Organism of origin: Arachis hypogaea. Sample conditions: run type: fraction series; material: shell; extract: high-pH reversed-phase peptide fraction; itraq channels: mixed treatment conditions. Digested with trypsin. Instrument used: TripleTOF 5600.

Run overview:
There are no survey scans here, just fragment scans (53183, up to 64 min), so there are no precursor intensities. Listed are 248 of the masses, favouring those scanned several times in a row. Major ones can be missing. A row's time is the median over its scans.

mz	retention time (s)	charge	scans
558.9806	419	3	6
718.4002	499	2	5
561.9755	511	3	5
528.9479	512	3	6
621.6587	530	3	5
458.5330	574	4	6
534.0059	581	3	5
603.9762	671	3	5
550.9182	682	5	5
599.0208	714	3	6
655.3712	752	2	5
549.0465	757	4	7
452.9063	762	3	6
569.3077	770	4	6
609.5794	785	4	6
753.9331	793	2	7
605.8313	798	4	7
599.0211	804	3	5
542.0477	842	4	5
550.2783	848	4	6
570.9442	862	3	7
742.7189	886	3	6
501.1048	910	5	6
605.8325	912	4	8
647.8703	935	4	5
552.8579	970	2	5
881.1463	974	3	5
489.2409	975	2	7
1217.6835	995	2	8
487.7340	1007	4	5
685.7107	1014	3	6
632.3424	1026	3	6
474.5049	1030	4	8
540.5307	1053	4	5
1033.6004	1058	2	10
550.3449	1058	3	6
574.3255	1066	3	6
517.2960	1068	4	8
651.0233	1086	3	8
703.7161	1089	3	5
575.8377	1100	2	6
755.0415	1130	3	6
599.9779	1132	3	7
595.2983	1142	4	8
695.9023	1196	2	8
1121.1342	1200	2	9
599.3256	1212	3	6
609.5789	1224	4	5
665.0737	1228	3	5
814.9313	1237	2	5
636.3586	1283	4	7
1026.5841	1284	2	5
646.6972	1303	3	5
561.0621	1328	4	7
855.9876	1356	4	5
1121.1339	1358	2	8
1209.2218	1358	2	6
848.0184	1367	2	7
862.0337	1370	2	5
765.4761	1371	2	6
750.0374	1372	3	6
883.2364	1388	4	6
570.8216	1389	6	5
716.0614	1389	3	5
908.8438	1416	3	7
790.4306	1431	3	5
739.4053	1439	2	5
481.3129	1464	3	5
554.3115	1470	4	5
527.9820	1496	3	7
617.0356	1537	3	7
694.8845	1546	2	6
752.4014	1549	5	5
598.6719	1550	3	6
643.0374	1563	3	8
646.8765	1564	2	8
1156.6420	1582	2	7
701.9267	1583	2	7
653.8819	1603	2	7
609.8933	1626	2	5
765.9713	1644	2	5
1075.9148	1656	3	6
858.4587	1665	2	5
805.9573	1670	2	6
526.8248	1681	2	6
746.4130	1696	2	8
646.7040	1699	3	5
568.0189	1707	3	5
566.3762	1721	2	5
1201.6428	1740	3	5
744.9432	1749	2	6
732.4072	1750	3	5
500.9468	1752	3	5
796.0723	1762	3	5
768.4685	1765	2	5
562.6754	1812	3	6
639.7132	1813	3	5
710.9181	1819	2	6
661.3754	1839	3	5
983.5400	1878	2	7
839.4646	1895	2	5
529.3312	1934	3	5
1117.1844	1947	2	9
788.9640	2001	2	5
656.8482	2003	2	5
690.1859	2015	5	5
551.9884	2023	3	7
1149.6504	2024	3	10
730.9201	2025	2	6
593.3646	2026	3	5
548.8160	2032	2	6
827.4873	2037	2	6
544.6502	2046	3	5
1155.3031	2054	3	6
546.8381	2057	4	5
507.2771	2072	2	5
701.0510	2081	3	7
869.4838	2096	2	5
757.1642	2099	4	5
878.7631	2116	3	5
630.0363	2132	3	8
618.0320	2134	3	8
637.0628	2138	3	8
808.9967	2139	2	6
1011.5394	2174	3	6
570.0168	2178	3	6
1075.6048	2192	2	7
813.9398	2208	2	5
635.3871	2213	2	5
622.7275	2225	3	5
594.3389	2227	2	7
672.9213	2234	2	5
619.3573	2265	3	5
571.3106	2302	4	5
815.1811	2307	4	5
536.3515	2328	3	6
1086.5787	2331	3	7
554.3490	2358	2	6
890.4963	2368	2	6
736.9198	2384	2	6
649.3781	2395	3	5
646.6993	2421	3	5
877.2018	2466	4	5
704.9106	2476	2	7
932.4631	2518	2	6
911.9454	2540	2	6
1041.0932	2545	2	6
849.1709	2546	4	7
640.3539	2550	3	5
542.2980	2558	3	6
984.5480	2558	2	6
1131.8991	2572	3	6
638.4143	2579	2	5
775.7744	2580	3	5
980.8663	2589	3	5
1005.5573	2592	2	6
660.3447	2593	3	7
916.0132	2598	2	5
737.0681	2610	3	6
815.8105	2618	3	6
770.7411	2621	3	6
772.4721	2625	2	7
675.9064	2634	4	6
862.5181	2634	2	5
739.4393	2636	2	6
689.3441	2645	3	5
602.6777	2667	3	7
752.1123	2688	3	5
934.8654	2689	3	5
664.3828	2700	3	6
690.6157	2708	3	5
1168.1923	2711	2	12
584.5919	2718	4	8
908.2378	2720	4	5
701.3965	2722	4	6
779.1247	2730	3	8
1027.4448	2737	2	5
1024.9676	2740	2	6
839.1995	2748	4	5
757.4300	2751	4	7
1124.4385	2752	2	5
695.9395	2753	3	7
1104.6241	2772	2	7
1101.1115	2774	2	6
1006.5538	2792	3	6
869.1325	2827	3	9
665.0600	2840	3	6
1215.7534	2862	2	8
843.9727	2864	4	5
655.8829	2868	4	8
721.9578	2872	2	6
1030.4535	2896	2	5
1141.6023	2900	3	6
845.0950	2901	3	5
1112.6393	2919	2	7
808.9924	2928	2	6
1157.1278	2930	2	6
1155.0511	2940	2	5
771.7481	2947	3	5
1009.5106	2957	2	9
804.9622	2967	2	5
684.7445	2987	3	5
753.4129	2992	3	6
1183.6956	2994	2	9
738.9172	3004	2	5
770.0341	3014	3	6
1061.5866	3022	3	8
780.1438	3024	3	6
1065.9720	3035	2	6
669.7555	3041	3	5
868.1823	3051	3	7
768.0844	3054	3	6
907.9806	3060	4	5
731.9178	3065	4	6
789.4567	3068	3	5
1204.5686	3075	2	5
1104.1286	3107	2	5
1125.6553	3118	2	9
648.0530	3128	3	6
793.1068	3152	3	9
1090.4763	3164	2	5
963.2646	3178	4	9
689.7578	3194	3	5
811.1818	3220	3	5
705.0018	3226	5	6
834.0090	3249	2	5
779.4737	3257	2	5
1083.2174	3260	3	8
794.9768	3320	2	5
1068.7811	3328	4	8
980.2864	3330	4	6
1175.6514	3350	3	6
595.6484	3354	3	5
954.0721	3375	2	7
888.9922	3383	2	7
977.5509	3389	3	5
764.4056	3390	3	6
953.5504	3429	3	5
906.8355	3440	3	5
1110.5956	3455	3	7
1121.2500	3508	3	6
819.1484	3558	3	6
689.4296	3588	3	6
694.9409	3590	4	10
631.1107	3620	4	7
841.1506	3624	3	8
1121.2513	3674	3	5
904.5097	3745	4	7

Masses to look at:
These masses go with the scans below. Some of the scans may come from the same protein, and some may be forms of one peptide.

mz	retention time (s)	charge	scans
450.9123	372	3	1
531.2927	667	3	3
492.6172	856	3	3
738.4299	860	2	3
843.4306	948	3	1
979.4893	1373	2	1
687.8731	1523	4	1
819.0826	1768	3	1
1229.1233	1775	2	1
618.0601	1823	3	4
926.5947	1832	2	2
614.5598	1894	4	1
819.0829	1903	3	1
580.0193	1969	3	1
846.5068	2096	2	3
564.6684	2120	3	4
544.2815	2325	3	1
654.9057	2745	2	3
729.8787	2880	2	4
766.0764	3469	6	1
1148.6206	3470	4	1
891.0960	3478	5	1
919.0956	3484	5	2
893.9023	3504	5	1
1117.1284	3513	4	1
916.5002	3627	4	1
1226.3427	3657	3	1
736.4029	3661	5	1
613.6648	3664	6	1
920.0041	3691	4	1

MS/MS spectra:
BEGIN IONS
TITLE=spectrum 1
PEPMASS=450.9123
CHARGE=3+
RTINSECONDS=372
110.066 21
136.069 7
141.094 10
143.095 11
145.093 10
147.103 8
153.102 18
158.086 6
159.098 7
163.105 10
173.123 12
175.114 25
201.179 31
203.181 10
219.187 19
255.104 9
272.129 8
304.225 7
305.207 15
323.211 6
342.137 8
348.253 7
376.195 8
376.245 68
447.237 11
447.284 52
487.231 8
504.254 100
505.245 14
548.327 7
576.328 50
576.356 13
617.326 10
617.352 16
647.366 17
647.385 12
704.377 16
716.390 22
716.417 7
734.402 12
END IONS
Candidate sequences:
  (+304.21)-AAEASLGASNR: 99%
Source protein: RRM domain-containing protein (Ahy_B08g089063, A0A444XWP7)
Ion assignments: 348.253 = a1; 376.195 = y3; 376.245 = b1; 447.237 = y4; 447.284 = b2; 487.231 = y5-NH3; 504.254 = y5; 548.327 = a3; 576.328 = b3; 617.326 = y6; 647.366 = b4; 704.377 = y7; 716.390 = b5-H2O; 734.402 = b5

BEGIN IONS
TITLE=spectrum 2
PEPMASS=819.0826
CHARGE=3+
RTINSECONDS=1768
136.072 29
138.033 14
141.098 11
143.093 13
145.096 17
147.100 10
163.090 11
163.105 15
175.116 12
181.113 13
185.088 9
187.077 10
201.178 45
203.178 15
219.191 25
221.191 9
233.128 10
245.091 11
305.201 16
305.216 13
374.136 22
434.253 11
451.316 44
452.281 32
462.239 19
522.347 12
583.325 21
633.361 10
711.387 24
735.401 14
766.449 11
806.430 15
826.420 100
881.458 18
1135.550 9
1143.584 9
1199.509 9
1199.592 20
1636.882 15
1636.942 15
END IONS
Candidate sequences:
  (+304.21)-FMQDPM(+15.99)EIYVDDEAK(+304.21): 99%
Source protein: RNA helicase (DS421_19g637290, A0A6B9V4W0)
Ion assignments: 305.216 = intact tag; 451.316 = y1; 452.281 = b1; 522.347 = y2; 583.325 = b2; 711.387 = b3; 826.420 = b4; 881.458 = y5; 1135.550 = b7-CH4SO; 1143.584 = y7

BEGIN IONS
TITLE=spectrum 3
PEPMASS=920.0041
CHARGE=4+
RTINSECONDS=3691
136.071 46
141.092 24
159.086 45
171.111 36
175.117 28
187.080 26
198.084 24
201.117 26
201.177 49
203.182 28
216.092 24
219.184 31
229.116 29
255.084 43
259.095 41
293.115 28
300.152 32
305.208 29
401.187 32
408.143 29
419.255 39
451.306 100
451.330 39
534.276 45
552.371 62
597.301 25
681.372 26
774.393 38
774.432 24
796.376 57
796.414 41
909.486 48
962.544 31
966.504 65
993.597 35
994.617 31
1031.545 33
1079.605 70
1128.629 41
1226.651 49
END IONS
Candidate sequences:
  (+304.21)-NDFDLGLNTLDYEVWLGDVSIGAAELTK(+304.21): 60%
Source protein: Water stress and hypersensitive response domain-containing protein (Ahy_A07g031510, A0A445C427), if the peptide is right
Ion assignments: 419.255 = b1; 534.276 = b2; 552.371 = y2; 796.376 = b4; 993.597 = y7

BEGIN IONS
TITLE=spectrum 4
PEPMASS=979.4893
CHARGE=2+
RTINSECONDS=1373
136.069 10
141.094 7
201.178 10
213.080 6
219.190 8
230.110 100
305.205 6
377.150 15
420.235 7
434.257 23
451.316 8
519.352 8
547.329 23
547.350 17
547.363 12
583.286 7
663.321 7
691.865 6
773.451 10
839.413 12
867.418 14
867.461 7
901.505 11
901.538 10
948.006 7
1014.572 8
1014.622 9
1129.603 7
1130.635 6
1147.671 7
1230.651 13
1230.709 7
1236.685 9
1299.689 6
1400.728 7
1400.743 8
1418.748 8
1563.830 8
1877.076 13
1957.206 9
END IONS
Candidate sequences:
  (+304.21)-ELPEQIDTSTYM(+15.99)PN: 99%
Source protein: RNA helicase (DS421_19g637290, A0A6B9V4W0)
Ion assignments: 230.110 = y2; 377.150 = y3; 434.257 = b1; 519.352 = a2; 547.329 = b2; 901.505 = b5; 1014.572 = b6; 1129.603 = b7; 1230.651 = b8; 1299.689 = b9-H2O; 1400.728 = b10-H2O; 1418.748 = b10

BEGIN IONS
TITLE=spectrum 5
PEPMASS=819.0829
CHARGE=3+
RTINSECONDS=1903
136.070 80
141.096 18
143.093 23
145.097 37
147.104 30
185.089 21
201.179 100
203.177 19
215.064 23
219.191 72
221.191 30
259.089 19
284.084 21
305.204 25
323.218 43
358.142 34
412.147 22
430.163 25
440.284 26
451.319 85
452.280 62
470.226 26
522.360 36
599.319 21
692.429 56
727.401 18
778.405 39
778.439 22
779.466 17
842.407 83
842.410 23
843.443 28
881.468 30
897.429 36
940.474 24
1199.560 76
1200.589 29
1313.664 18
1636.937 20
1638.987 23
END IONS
The same precursor as scan 2, but 2 min later. A modification may sit on another residue here, which would move the fragments between the two sites. The peaks in common include that scan's b1, y1, y2 and y5.
Candidate sequences:
  (+304.21)-FM(+15.99)QDPMEIYVDDEAK(+304.21): 99%
Source protein: RNA helicase (DS421_19g637290, A0A6B9V4W0)
Ion assignments: 358.142 = internal PME; 451.319 = y1; 452.280 = b1; 522.360 = y2; 599.319 = b2; 778.405 = b4-CH4SO; 842.407 = b4; 881.468 = y5; 1199.560 = b7

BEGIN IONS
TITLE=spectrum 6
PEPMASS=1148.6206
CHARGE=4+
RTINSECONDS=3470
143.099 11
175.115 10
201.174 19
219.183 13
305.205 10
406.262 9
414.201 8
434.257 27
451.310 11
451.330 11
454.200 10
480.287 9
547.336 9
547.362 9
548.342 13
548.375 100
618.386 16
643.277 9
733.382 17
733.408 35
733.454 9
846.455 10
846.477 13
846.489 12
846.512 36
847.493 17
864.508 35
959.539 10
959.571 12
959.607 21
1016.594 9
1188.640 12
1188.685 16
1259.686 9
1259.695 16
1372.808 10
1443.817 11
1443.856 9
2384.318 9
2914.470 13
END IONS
Candidate sequences:
  (+304.21)-ELADLIGGDALALADLDNYHPEDGMILANTTSIGMQPK(+304.21): 90%
Source protein: Uncharacterized protein (Ahy_A03g011677, A0A445DRF1)
Ion assignments: 406.262 = a1; 434.257 = b1; 451.310 = y1; 547.336 = b2; 548.375 = y2; 618.386 = b3; 643.277 = internal PEDGMI; 733.408 = b4; 846.489 = b5; 864.508 = y5; 959.571 = b6; 1016.594 = b7; 1188.640 = b9; 1259.686 = b10; 1443.817 = b12

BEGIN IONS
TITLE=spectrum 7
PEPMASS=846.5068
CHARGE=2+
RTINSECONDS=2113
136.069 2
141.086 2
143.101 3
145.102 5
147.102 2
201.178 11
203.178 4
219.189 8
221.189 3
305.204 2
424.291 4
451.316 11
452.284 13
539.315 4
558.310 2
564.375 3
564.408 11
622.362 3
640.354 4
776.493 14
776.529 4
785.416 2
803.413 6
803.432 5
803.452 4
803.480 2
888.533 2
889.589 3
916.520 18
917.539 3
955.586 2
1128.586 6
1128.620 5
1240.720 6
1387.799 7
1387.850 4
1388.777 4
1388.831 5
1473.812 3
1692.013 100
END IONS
Candidate sequences:
  (+304.21)-FSTYLPDIK(+304.21): 60%
  (+304.21)-FSTYLPDLK(+304.21): 40%
Mass alone cannot separate the I and L versions.
Source protein: RNA helicase (DS421_19g637290, A0A6B9V4W0)
Ion assignments for the leading candidate: 424.291 = a1; 451.316 = y1; 452.284 = b1; 539.315 = b2; 564.408 = y2; 622.362 = b3-H2O; 640.354 = b3; 776.493 = y4; 785.416 = b4-H2O; 803.432 = b4; 889.589 = y5; 916.520 = b5; 1128.586 = b7; 1240.720 = y8

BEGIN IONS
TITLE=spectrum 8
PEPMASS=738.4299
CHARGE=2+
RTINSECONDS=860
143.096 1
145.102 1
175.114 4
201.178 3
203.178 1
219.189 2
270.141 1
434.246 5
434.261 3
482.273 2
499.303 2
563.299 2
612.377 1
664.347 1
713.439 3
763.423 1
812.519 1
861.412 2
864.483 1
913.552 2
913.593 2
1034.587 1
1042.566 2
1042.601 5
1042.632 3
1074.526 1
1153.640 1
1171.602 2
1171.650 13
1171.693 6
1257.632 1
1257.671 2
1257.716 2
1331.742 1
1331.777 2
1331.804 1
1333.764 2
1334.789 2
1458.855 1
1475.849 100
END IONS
Candidate sequences:
  (+304.21)-EETVTLGPAVR: 90%
Source protein: 40S ribosomal protein S14 (Ahy_B03g062102, A0A444ZT52)
Ion assignments: 434.261 = b1; 482.273 = y5-NH3; 499.303 = y5; 563.299 = b2; 612.377 = y6; 664.347 = b3; 713.439 = y7; 763.423 = b4; 812.519 = y8; 864.483 = b5; 913.552 = y9; 1034.587 = b7; 1042.601 = y10; 1475.849 = precursor

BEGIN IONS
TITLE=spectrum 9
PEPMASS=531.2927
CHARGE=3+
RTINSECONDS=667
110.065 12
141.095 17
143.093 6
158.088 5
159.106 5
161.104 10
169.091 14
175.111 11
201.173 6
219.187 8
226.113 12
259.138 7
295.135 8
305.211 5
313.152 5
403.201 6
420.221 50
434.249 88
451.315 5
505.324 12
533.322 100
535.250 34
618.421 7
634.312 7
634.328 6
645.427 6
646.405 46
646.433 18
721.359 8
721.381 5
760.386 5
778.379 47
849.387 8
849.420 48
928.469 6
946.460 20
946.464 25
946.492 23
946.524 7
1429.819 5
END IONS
Candidate sequences:
  (+304.21)-EVLPAGSVDGSTR: 99%
Source protein: Serpin domain-containing protein (Ahy_A08g037862, A0A445BS04)
Ion assignments: 259.138 = y2-NH3; 305.211 = intact tag; 313.152 = internal PAGS; 403.201 = y4-NH3; 420.221 = y4; 434.249 = b1; 505.324 = a2; 533.322 = b2; 535.250 = y5; 618.421 = a3; 634.312 = y6; 646.405 = b3; 721.359 = y7; 778.379 = y8; 849.420 = y9; 946.460 = y10

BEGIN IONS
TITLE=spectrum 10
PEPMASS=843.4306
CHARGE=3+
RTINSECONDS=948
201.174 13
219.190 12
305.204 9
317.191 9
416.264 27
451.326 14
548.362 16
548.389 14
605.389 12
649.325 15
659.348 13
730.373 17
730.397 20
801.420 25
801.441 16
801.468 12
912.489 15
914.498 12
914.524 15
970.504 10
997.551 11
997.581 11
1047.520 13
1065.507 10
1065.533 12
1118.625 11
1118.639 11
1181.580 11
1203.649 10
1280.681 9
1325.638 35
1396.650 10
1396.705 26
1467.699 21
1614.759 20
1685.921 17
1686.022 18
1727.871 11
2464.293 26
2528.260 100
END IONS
Candidate sequences:
  (+304.21)-ADRDESSPYAAM(+15.99)LAAQDVAAR: 99%
Source protein: 40S ribosomal protein S14 (Ahy_B03g062102, A0A444ZT52)
Ion assignments: 317.191 = y3; 416.264 = y4; 659.348 = y6; 730.373 = y7; 801.420 = y8; 914.498 = y9; 1047.520 = b7-H2O; 1065.507 = b7; 1325.638 = b9; 1396.650 = b10; 1467.699 = b11; 1614.759 = b12

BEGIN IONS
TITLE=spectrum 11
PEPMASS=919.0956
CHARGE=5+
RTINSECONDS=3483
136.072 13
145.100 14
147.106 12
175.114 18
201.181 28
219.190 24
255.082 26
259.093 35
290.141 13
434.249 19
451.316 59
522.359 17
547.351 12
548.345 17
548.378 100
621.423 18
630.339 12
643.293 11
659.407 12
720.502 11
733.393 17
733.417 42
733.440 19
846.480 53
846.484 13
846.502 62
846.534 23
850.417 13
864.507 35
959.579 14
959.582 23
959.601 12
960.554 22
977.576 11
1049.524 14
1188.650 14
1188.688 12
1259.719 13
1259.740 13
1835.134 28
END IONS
Same neutral mass as scan 6, in a different charge state and at about the same time. The peaks in common include scan 6's b1, b4, b5, b6, b9, y1, y2 and y5.
Candidate sequences:
  (+304.21)-ELADLIGGDALALADLDNYHPEDGMILANTTSIGMQPK(+304.21): 60%
Source protein: Uncharacterized protein (Ahy_A03g011677, A0A445DRF1), if the peptide is right
Ion assignments: 434.249 = b1; 451.316 = y1; 548.378 = y2; 659.407 = y3-NH3; 733.393 = b4; 846.484 = b5; 864.507 = y5; 959.579 = b6; 960.554 = y6-NH3; 977.576 = y6; 1188.650 = b9

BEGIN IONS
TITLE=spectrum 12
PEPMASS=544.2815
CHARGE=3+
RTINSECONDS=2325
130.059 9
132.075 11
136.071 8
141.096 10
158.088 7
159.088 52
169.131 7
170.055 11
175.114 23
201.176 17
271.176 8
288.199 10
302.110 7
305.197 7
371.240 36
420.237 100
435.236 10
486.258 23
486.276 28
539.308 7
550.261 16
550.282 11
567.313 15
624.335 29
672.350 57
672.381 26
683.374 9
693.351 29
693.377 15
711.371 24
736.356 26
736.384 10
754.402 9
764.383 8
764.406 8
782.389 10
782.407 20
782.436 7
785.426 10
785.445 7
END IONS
Candidate sequences:
  (+304.21)-DFGSALWDM(+15.99)IR: 99%
Source protein: Water stress and hypersensitive response domain-containing protein (Ahy_A07g031510, A0A445C427)
Ion assignments: 271.176 = y2-NH3; 288.199 = y2; 420.237 = b1; 435.236 = y3; 539.308 = a2; 550.261 = y4; 567.313 = b2; 624.335 = b3; 672.350 = y5-CH4SO; 683.374 = a4; 693.351 = b4-H2O; 711.371 = b4; 736.356 = y5; 764.383 = b5-H2O; 782.407 = b5

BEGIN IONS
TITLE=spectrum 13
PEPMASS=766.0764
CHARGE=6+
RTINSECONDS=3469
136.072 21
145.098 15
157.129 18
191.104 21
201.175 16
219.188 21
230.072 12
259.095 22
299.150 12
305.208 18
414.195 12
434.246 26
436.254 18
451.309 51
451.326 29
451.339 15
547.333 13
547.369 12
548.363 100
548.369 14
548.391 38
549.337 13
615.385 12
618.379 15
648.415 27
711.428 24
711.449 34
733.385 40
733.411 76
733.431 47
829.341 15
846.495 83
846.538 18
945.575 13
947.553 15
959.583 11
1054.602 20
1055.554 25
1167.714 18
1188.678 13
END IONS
Same neutral mass as scan 6, at another charge and at about the same time. Shared peaks include that scan's b2, b3, b4, b5, b6 and y2.
Candidate sequences:
  (+304.21)-ELADLIGGDALALADLDNYHPEDGMILANTTSIGMQPK(+304.21): 60%
Source protein: Uncharacterized protein (Ahy_A03g011677, A0A445DRF1), if the peptide is right
Ion assignments: 451.326 = y1; 547.333 = b2; 548.369 = y2; 618.379 = b3; 733.411 = b4; 846.495 = b5; 959.583 = b6; 1055.554 = y17^2

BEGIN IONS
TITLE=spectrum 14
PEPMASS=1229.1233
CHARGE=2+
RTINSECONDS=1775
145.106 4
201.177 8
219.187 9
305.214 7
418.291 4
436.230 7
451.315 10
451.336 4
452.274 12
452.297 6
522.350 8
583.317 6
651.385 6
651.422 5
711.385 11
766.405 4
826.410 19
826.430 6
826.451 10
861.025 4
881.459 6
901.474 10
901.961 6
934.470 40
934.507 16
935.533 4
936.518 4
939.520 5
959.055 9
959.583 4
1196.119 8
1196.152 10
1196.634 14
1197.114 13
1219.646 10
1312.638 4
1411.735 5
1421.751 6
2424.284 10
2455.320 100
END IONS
Candidate sequences:
  (+304.21)-FMQDPM(+15.99)EIYVDDEAK(+304.21) via the M+2 peak: 90%
  (+304.21)-FMQDP(+15.99)MEIYVDDEAK(+304.21) via the M+2 peak: 5%
Too few site-determining ions to place the modification firmly.
Source protein: RNA helicase (DS421_19g637290, A0A6B9V4W0)
Ion assignments for the leading candidate: 451.315 = y1; 452.274 = b1; 522.350 = y2; 583.317 = b2; 651.385 = y3; 711.385 = b3; 766.405 = y4; 826.410 = b4; 881.459 = y5; 1312.638 = b8

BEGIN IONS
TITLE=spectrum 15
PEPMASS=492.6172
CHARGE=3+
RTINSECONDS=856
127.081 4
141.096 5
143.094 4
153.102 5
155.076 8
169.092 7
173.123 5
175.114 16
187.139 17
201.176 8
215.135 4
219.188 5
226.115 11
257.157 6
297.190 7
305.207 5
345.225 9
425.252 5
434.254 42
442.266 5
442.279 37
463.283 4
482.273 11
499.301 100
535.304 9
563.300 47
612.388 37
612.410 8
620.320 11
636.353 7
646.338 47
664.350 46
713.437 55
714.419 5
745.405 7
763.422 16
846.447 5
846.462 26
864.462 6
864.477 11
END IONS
The same neutral mass as scan 8, at another charge and at about the same time. Shared peaks include that scan's b1, b2, b3, b4, y5, y6 and y7.
Candidate sequences:
  (+304.21)-EETVTLGPAVR: 99%
Source protein: 40S ribosomal protein S14 (Ahy_B03g062102, A0A444ZT52)
Ion assignments: 257.157 = y2-NH3; 345.225 = y3; 425.252 = y4-NH3; 434.254 = b1; 442.279 = y4; 482.273 = y5-NH3; 499.301 = y5; 535.304 = a2; 563.300 = b2; 612.388 = y6; 636.353 = a3; 646.338 = b3-H2O; 664.350 = b3; 713.437 = y7; 745.405 = b4-H2O; 763.422 = b4; 846.447 = b5-H2O; 864.462 = b5

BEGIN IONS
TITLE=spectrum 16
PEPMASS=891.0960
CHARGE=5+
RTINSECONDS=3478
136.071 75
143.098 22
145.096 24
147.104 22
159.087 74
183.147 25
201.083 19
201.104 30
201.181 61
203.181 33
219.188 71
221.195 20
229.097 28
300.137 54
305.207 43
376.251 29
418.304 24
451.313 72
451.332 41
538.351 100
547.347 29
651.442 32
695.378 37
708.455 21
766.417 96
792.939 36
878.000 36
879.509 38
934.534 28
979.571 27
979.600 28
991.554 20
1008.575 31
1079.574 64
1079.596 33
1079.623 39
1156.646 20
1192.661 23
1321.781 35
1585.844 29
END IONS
Candidate sequences:
  (+304.21)-LENK(+304.21)NDFDLGLNTLDYEVWLGDVSIGAAELSK(+304.21): 90%
Source protein: a variant or close relative of Water stress and hypersensitive response domain-containing protein (Ahy_A07g031510, A0A445C427)
Ion assignments: 418.304 = b1; 538.351 = y2; 547.347 = b2; 651.442 = y3; 792.939 = b8^2; 878.000 = b10^2; 934.534 = b11^2; 979.571 = y7; 991.554 = b12^2
Probable second peptide in the scan: (+304.21)-AFGDALEAIPMALAENSGLQPIETLSAVK(+304.21)/4 at m/z 892.00, with 695.378 = b4; 766.417 = b5; 1079.574 = b8; 1192.661 = b9

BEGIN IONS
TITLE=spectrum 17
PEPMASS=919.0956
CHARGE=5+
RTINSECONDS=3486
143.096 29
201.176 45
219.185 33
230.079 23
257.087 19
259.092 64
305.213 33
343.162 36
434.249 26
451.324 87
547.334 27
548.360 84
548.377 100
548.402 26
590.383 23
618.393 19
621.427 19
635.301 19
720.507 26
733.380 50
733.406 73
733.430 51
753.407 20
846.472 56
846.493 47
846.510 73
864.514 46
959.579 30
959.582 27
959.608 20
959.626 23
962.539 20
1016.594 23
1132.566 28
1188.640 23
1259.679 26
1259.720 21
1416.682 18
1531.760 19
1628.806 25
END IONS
The same neutral mass as scan 6, in a different charge state and at about the same time. The peaks in common include that scan's b2, b4, b5, b6, b7, b9, b10 and y2.
Candidate sequences:
  (+304.21)-ELADLIGGDALALADLDNYHPEDGMILANTTSIGMQPK(+304.21): 90%
Source protein: Uncharacterized protein (Ahy_A03g011677, A0A445DRF1)
Ion assignments: 230.079 = internal GGD; 305.213 = intact tag; 343.162 = internal LDN; 434.249 = b1; 451.324 = y1; 547.334 = b2; 548.377 = y2; 590.383 = a3; 733.406 = b4; 846.493 = b5; 959.579 = b6; 1016.594 = b7; 1188.640 = b9; 1259.679 = b10; 1416.682 = y23-NH3^2

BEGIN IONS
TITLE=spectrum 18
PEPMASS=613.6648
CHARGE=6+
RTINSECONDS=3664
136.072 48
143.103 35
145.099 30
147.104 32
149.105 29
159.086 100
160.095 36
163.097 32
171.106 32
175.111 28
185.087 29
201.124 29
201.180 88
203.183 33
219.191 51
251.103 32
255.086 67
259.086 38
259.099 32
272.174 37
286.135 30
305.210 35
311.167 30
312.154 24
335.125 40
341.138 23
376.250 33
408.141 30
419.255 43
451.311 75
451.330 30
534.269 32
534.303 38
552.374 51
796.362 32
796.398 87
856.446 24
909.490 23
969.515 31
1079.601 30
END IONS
Candidate sequences:
  (+304.21)-NDFDLGLNTLDYEVWLGDVSIGAAELTK(+304.21): 60%
Source protein: Water stress and hypersensitive response domain-containing protein (Ahy_A07g031510, A0A445C427), if the peptide is right
Ion assignments: 305.210 = intact tag; 419.255 = b1; 451.311 = y1; 552.374 = y2; 796.362 = b4

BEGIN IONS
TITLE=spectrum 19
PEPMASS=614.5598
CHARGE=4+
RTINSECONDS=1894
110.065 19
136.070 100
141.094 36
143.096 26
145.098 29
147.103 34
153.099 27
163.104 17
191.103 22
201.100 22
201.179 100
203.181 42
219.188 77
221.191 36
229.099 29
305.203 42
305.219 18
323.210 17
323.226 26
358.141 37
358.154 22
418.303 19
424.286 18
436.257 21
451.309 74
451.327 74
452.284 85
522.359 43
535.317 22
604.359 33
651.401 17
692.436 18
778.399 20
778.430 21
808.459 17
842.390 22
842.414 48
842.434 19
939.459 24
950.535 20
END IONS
Same neutral mass as scan 2, at another charge, but 2 min later. A modification may sit on another residue here, which would move the fragments between the two sites. The peaks in common include that scan's b1, y1 and y2.
Candidate sequences:
  (+304.21)-FM(+15.99)QDPMEIYVDDEAK(+304.21): 90%
Source protein: RNA helicase (DS421_19g637290, A0A6B9V4W0)
Ion assignments: 424.286 = a1; 451.327 = y1; 452.284 = b1; 522.359 = y2; 651.401 = y3; 842.414 = b4; 939.459 = b5

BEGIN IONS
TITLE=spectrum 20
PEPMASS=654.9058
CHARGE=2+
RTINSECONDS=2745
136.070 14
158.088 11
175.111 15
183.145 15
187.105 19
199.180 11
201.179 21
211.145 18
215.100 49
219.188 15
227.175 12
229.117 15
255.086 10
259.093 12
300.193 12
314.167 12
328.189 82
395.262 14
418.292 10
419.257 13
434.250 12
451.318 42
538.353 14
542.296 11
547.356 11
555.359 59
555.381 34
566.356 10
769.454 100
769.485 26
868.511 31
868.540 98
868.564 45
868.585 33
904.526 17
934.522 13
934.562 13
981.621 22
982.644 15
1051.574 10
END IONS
Candidate sequences:
  VDLIVDVPILGR: 80%
Source protein: Water stress and hypersensitive response domain-containing protein (Ahy_A07g031510, A0A445C427), if the peptide is right
Ion assignments: 187.105 = a2; 215.100 = b2; 300.193 = a3; 314.167 = internal VDV; 328.189 = b3; 555.359 = y5; 769.454 = y7; 868.511 = y8; 981.621 = y9

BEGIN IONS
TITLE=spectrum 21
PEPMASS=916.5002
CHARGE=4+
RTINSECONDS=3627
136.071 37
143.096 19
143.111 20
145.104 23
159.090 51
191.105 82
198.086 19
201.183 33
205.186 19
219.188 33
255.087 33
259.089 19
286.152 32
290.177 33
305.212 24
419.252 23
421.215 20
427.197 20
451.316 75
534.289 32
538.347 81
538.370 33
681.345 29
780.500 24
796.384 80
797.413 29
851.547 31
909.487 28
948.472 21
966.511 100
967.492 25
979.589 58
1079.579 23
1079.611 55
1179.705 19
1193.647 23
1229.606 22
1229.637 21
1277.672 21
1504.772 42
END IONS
Candidate sequences:
  (+304.21)-NDFDLGLNTLDYEVWLGDVSIGAAELSK(+304.21): 90%
Source protein: a variant or close relative of Water stress and hypersensitive response domain-containing protein (Ahy_A07g031510, A0A445C427)
Ion assignments: 159.090 = imm W; 419.252 = b1; 451.316 = y1; 534.289 = b2; 538.347 = y2; 681.345 = b3; 796.384 = b4; 909.487 = b5; 948.472 = b6-H2O; 979.589 = y7; 1079.579 = b7; 1179.705 = y9; 1504.772 = b11-H2O

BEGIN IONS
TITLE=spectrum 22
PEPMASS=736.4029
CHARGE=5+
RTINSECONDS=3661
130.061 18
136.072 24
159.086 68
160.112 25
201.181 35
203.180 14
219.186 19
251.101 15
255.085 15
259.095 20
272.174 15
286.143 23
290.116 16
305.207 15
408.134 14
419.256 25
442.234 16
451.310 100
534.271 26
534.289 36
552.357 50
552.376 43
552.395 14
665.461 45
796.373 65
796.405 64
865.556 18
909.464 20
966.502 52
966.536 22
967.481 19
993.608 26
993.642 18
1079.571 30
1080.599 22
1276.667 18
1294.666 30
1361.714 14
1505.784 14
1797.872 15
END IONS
Candidate sequences:
  (+304.21)-NDFDLGLNTLDYEVWLGDVSIGAAELTK(+304.21) via the M+1 peak: 90%
Source protein: Water stress and hypersensitive response domain-containing protein (Ahy_A07g031510, A0A445C427)
Ion assignments: 286.143 = internal DLG; 419.256 = b1; 451.310 = y1; 534.289 = b2; 552.357 = y2; 665.461 = y3; 796.373 = b4; 909.464 = b5; 966.502 = b6; 1079.571 = b7; 1276.667 = b9-H2O; 1294.666 = b9; 1797.872 = b13-NH3

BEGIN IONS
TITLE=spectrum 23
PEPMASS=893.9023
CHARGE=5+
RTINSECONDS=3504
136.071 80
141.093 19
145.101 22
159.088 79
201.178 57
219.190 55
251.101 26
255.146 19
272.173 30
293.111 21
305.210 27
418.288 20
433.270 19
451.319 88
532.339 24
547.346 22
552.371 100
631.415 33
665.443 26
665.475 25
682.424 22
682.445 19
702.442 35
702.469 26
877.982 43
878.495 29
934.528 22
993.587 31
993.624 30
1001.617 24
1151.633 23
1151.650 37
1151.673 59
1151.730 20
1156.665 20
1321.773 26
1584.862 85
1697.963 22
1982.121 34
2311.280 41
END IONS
Candidate sequences:
  (+304.21)-LENK(+304.21)NDFDLGLNTLDYEVWLGDVSIGAAELTK(+304.21): 90%
Source protein: Water stress and hypersensitive response domain-containing protein (Ahy_A07g031510, A0A445C427)
Ion assignments: 418.288 = b1; 433.270 = y5^2; 451.319 = y1; 547.346 = b2; 552.371 = y2; 665.443 = y3; 877.982 = b10^2; 934.528 = b11^2; 993.587 = y7; 1584.862 = b8; 1697.963 = b9; 1982.121 = b12; 2311.280 = b15

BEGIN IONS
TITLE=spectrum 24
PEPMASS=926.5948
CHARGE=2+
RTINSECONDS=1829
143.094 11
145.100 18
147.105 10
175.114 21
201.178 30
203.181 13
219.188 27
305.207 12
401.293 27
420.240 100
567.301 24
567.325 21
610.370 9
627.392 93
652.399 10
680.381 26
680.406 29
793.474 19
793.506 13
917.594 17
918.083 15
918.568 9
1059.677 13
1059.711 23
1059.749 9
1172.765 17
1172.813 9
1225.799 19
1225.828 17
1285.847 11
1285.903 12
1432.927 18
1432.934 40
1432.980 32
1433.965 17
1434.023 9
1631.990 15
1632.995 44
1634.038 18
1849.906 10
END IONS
Candidate sequences:
  (+304.21)-DFLLK(+304.21)PELLR: 99%
Source protein: RNA helicase (DS421_19g637290, A0A6B9V4W0)
Ion assignments: 401.293 = y3; 420.240 = b1; 567.301 = b2; 627.392 = y5; 652.399 = a3; 680.381 = b3; 793.474 = b4; 918.083 = precursor-NH3^2; 1059.677 = y6; 1172.765 = y7; 1225.799 = b5; 1285.847 = y8; 1432.927 = y9

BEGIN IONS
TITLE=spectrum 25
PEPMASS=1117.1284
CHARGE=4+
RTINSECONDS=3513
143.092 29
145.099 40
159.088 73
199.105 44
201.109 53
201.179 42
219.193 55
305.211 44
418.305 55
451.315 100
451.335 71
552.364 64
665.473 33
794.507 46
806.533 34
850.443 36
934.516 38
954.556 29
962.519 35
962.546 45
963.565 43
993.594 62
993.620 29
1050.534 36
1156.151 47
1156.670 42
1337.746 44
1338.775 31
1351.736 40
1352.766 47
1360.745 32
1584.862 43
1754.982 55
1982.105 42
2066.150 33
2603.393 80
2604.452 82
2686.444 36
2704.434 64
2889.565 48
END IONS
Same neutral mass as scan 23, in a different charge state and at about the same time. The peaks in common include scan 23's b8, b11^2, b12, y1, y2 and y7.
Candidate sequences:
  (+304.21)-LENK(+304.21)NDFDLGLNTLDYEVWLGDVSIGAAELTK(+304.21): 90%
Source protein: Water stress and hypersensitive response domain-containing protein (Ahy_A07g031510, A0A445C427)
Ion assignments: 418.305 = b1; 451.315 = y1; 552.364 = y2; 794.507 = y4; 934.516 = b11^2; 993.594 = y7; 1156.151 = b15^2; 1351.736 = b18^2; 1584.862 = b8; 1754.982 = b10; 1982.105 = b12; 2066.150 = b13-NH3; 2603.393 = b17

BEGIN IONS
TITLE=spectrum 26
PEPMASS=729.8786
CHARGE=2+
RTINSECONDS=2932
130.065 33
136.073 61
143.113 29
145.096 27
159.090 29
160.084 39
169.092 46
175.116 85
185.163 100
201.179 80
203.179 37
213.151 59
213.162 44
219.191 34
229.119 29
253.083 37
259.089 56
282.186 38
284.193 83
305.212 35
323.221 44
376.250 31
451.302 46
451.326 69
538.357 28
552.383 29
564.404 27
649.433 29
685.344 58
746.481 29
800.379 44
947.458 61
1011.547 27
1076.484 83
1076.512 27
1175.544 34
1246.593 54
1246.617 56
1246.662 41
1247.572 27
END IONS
Candidate sequences: no confident match

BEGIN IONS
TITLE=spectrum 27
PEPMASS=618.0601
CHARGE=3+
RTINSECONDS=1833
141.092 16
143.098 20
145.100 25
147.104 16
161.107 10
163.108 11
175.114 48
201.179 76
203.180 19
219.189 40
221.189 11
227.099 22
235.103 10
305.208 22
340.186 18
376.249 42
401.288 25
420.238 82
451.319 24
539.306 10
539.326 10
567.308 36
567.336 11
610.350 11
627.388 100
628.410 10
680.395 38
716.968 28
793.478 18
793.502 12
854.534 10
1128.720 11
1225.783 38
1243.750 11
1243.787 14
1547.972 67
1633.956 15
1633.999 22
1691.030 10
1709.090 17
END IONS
Same neutral mass as scan 24, at another charge and at about the same time. Recurring here: scan 24's b1, b2, b3, b4, b5, y3 and y5.
Candidate sequences:
  (+304.21)-DFLLK(+304.21)PELLR: 99%
Source protein: RNA helicase (DS421_19g637290, A0A6B9V4W0)
Ion assignments: 340.186 = internal PEL; 401.288 = y3; 420.238 = b1; 567.308 = b2; 610.350 = y5-NH3; 627.388 = y5; 680.395 = b3; 716.968 = y9^2; 793.478 = b4; 1225.783 = b5

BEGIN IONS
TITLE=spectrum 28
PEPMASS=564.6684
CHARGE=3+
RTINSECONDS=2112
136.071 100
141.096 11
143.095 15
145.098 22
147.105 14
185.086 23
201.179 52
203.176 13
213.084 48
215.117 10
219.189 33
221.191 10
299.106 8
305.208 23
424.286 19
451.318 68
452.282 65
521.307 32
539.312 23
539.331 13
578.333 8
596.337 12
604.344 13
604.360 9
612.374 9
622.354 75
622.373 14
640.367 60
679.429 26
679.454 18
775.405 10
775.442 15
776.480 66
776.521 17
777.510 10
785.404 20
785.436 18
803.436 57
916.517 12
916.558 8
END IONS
Candidate sequences:
  (+304.21)-FSTYLPDIK(+304.21): 60%
  (+304.21)-FSTYLPDLK(+304.21): 40%
Mass alone cannot separate the I and L versions.
Source protein: RNA helicase (DS421_19g637290, A0A6B9V4W0)
Ion assignments for the leading candidate: 424.286 = a1; 451.318 = y1; 452.282 = b1; 521.307 = b2-H2O; 539.312 = b2; 612.374 = a3; 622.354 = b3-H2O; 640.367 = b3; 679.429 = y3; 776.480 = y4; 785.404 = b4-H2O; 803.436 = b4; 916.517 = b5

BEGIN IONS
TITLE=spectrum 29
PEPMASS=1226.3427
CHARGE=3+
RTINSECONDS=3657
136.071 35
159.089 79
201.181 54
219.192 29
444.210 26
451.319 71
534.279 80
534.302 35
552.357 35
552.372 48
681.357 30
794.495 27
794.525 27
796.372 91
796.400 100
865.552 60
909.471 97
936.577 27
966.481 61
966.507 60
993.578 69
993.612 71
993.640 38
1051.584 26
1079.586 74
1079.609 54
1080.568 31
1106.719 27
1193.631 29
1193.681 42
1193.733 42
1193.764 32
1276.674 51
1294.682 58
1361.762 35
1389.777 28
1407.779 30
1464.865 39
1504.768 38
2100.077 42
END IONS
Against scan 23, the neutral mass is about 788.47 Da lighter. Recurring here: that scan's y1, y2 and y7. Shifted by that mass: scan 23's b12 to 1193.631 (b8 here).
Candidate sequences:
  (+304.21)-NDFDLGLNTLDYEVWLGDVSIGAAELTK(+304.21): 99%
Source protein: Water stress and hypersensitive response domain-containing protein (Ahy_A07g031510, A0A445C427)
Ion assignments: 159.089 = imm W; 444.210 = internal NTLD; 451.319 = y1; 534.279 = b2; 552.372 = y2; 681.357 = b3; 794.495 = y4; 796.372 = b4; 909.471 = b5; 936.577 = y6; 966.481 = b6; 993.578 = y7; 1079.586 = b7; 1193.631 = b8; 1193.681 = y9; 1294.682 = b9; 1389.777 = y11-H2O; 1407.779 = y11; 1504.768 = b11-H2O

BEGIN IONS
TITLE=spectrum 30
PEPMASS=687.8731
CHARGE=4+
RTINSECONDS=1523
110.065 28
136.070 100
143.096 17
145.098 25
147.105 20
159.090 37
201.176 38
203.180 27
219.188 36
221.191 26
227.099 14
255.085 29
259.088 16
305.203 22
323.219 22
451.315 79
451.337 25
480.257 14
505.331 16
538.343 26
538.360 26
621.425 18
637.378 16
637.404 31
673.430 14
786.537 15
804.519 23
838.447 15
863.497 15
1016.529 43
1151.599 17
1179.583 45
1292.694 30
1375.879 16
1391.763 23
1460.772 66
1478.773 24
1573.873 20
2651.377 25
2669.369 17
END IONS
Candidate sequences:
  (+304.21)-GFQGQHGYLVSLYGVDGQSK(+304.21): 90%
Source protein: Gfo/Idh/MocA-like oxidoreductase N-terminal domain-containing protein (Ahy_B03g066648, A0A445A4K3)
Ion assignments: 451.315 = y1; 480.257 = b6^2; 538.343 = y2; 838.447 = y5; 1016.529 = b7; 1151.599 = a8; 1179.583 = b8; 1292.694 = b9; 1391.763 = b10; 1460.772 = b11-H2O; 1478.773 = b11; 1573.873 = b12-H2O

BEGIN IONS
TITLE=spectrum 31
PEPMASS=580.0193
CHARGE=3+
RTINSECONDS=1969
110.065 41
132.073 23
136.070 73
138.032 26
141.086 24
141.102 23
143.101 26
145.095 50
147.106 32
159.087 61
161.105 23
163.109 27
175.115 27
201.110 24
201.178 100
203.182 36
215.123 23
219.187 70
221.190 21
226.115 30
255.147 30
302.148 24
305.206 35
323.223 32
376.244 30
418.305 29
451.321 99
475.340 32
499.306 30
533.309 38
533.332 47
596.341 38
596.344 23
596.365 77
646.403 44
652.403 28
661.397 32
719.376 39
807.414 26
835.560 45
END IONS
Candidate sequences:
  (+304.21)-LDLPLMVNSK(+304.21): 95%
Source protein: GTP cyclohydrolase II (Ahy_B04g068952, A0A444ZB79)
Ion assignments: 376.244 = y4^2; 418.305 = b1; 451.321 = y1; 533.332 = b2; 646.403 = b3; 652.403 = y3

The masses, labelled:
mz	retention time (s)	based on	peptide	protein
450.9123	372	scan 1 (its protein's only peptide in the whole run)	(+304.21)-AAEASLGASNR	RRM domain-containing protein (A0A444XWP7) (rests on one peptide)
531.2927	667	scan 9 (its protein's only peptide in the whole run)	(+304.21)-EVLPAGSVDGSTR	Serpin domain-containing protein (A0A445BS04) (rests on one peptide)
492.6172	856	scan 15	(+304.21)-EETVTLGPAVR	40S ribosomal protein S14 (A0A444ZT52)
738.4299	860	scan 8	(+304.21)-EETVTLGPAVR	40S ribosomal protein S14 (A0A444ZT52)
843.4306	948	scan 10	(+304.21)-ADRDESSPYAAM(+15.99)LAAQDVAAR	40S ribosomal protein S14 (A0A444ZT52)
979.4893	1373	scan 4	(+304.21)-ELPEQIDTSTYM(+15.99)PN	RNA helicase (A0A6B9V4W0)
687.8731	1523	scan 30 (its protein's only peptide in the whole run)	(+304.21)-GFQGQHGYLVSLYGVDGQSK(+304.21)	Gfo/Idh/MocA-like oxidoreductase N-terminal domain-containing protein (A0A445A4K3) (rests on one peptide)
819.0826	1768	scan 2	(+304.21)-FMQDPM(+15.99)EIYVDDEAK(+304.21)	RNA helicase (A0A6B9V4W0)
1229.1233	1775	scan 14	(+304.21)-FMQDPM(+15.99)EIYVDDEAK(+304.21) via the M+2 peak (site uncertain)	RNA helicase (A0A6B9V4W0)
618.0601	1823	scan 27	(+304.21)-DFLLK(+304.21)PELLR	RNA helicase (A0A6B9V4W0)
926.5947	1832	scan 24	(+304.21)-DFLLK(+304.21)PELLR	RNA helicase (A0A6B9V4W0)
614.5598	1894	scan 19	(+304.21)-FM(+15.99)QDPMEIYVDDEAK(+304.21)	RNA helicase (A0A6B9V4W0)
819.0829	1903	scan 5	(+304.21)-FM(+15.99)QDPMEIYVDDEAK(+304.21)	RNA helicase (A0A6B9V4W0)
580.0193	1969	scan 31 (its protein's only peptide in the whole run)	(+304.21)-LDLPLMVNSK(+304.21)	GTP cyclohydrolase II (A0A444ZB79) (rests on one peptide)
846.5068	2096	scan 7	(+304.21)-FSTYLPDIK(+304.21) (I or L uncertain)	RNA helicase (A0A6B9V4W0)
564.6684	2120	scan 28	(+304.21)-FSTYLPDIK(+304.21) (I or L uncertain)	RNA helicase (A0A6B9V4W0)
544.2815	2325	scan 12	(+304.21)-DFGSALWDM(+15.99)IR	Water stress and hypersensitive response domain-containing protein (A0A445C427)
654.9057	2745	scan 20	VDLIVDVPILGR (uncertain)	Water stress and hypersensitive response domain-containing protein (A0A445C427), if the peptide is right
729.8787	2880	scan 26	no label	-
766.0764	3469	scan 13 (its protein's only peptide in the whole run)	(+304.21)-ELADLIGGDALALADLDNYHPEDGMILANTTSIGMQPK(+304.21) (uncertain)	Uncharacterized protein (A0A445DRF1), if the peptide is right (rests on one peptide)
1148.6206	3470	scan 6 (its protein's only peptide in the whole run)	(+304.21)-ELADLIGGDALALADLDNYHPEDGMILANTTSIGMQPK(+304.21)	Uncharacterized protein (A0A445DRF1) (rests on one peptide)
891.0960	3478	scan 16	(+304.21)-LENK(+304.21)NDFDLGLNTLDYEVWLGDVSIGAAELSK(+304.21)	a variant or close relative of Water stress and hypersensitive response domain-containing protein (A0A445C427)
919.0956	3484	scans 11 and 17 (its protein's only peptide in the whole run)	(+304.21)-ELADLIGGDALALADLDNYHPEDGMILANTTSIGMQPK(+304.21)	Uncharacterized protein (A0A445DRF1) (rests on one peptide)
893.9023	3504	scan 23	(+304.21)-LENK(+304.21)NDFDLGLNTLDYEVWLGDVSIGAAELTK(+304.21)	Water stress and hypersensitive response domain-containing protein (A0A445C427)
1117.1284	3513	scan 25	(+304.21)-LENK(+304.21)NDFDLGLNTLDYEVWLGDVSIGAAELTK(+304.21)	Water stress and hypersensitive response domain-containing protein (A0A445C427)
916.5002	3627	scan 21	(+304.21)-NDFDLGLNTLDYEVWLGDVSIGAAELSK(+304.21)	a variant or close relative of Water stress and hypersensitive response domain-containing protein (A0A445C427)
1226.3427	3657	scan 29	(+304.21)-NDFDLGLNTLDYEVWLGDVSIGAAELTK(+304.21)	Water stress and hypersensitive response domain-containing protein (A0A445C427)
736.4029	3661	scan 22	(+304.21)-NDFDLGLNTLDYEVWLGDVSIGAAELTK(+304.21) via the M+1 peak	Water stress and hypersensitive response domain-containing protein (A0A445C427)
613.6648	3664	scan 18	(+304.21)-NDFDLGLNTLDYEVWLGDVSIGAAELTK(+304.21) (uncertain)	Water stress and hypersensitive response domain-containing protein (A0A445C427), if the peptide is right
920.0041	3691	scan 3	(+304.21)-NDFDLGLNTLDYEVWLGDVSIGAAELTK(+304.21) (uncertain)	Water stress and hypersensitive response domain-containing protein (A0A445C427), if the peptide is right

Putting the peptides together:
- Scans 2, 4, 5, 7, 14, 19, 24, 27 and 28: 4 peptides of RNA helicase (DS421_19g637290, A0A6B9V4W0). These scans cover residues 118-127, 205-213, 311-325 and 482-495 of its 495 residues.
- Scans 8, 10 and 15: 2 peptides of 40S ribosomal protein S14 (Ahy_B03g062102, A0A444ZT52). These scans cover residues 44-54 and 96-116 of its 183 residues.
- Scans 12, 16, 21, 22, 23, 25 and 29: 5 peptides of Water stress and hypersensitive response domain-containing protein (Ahy_A07g031510, A0A445C427) or of its close relatives. Scans 3, 18 and 20 may belong here too.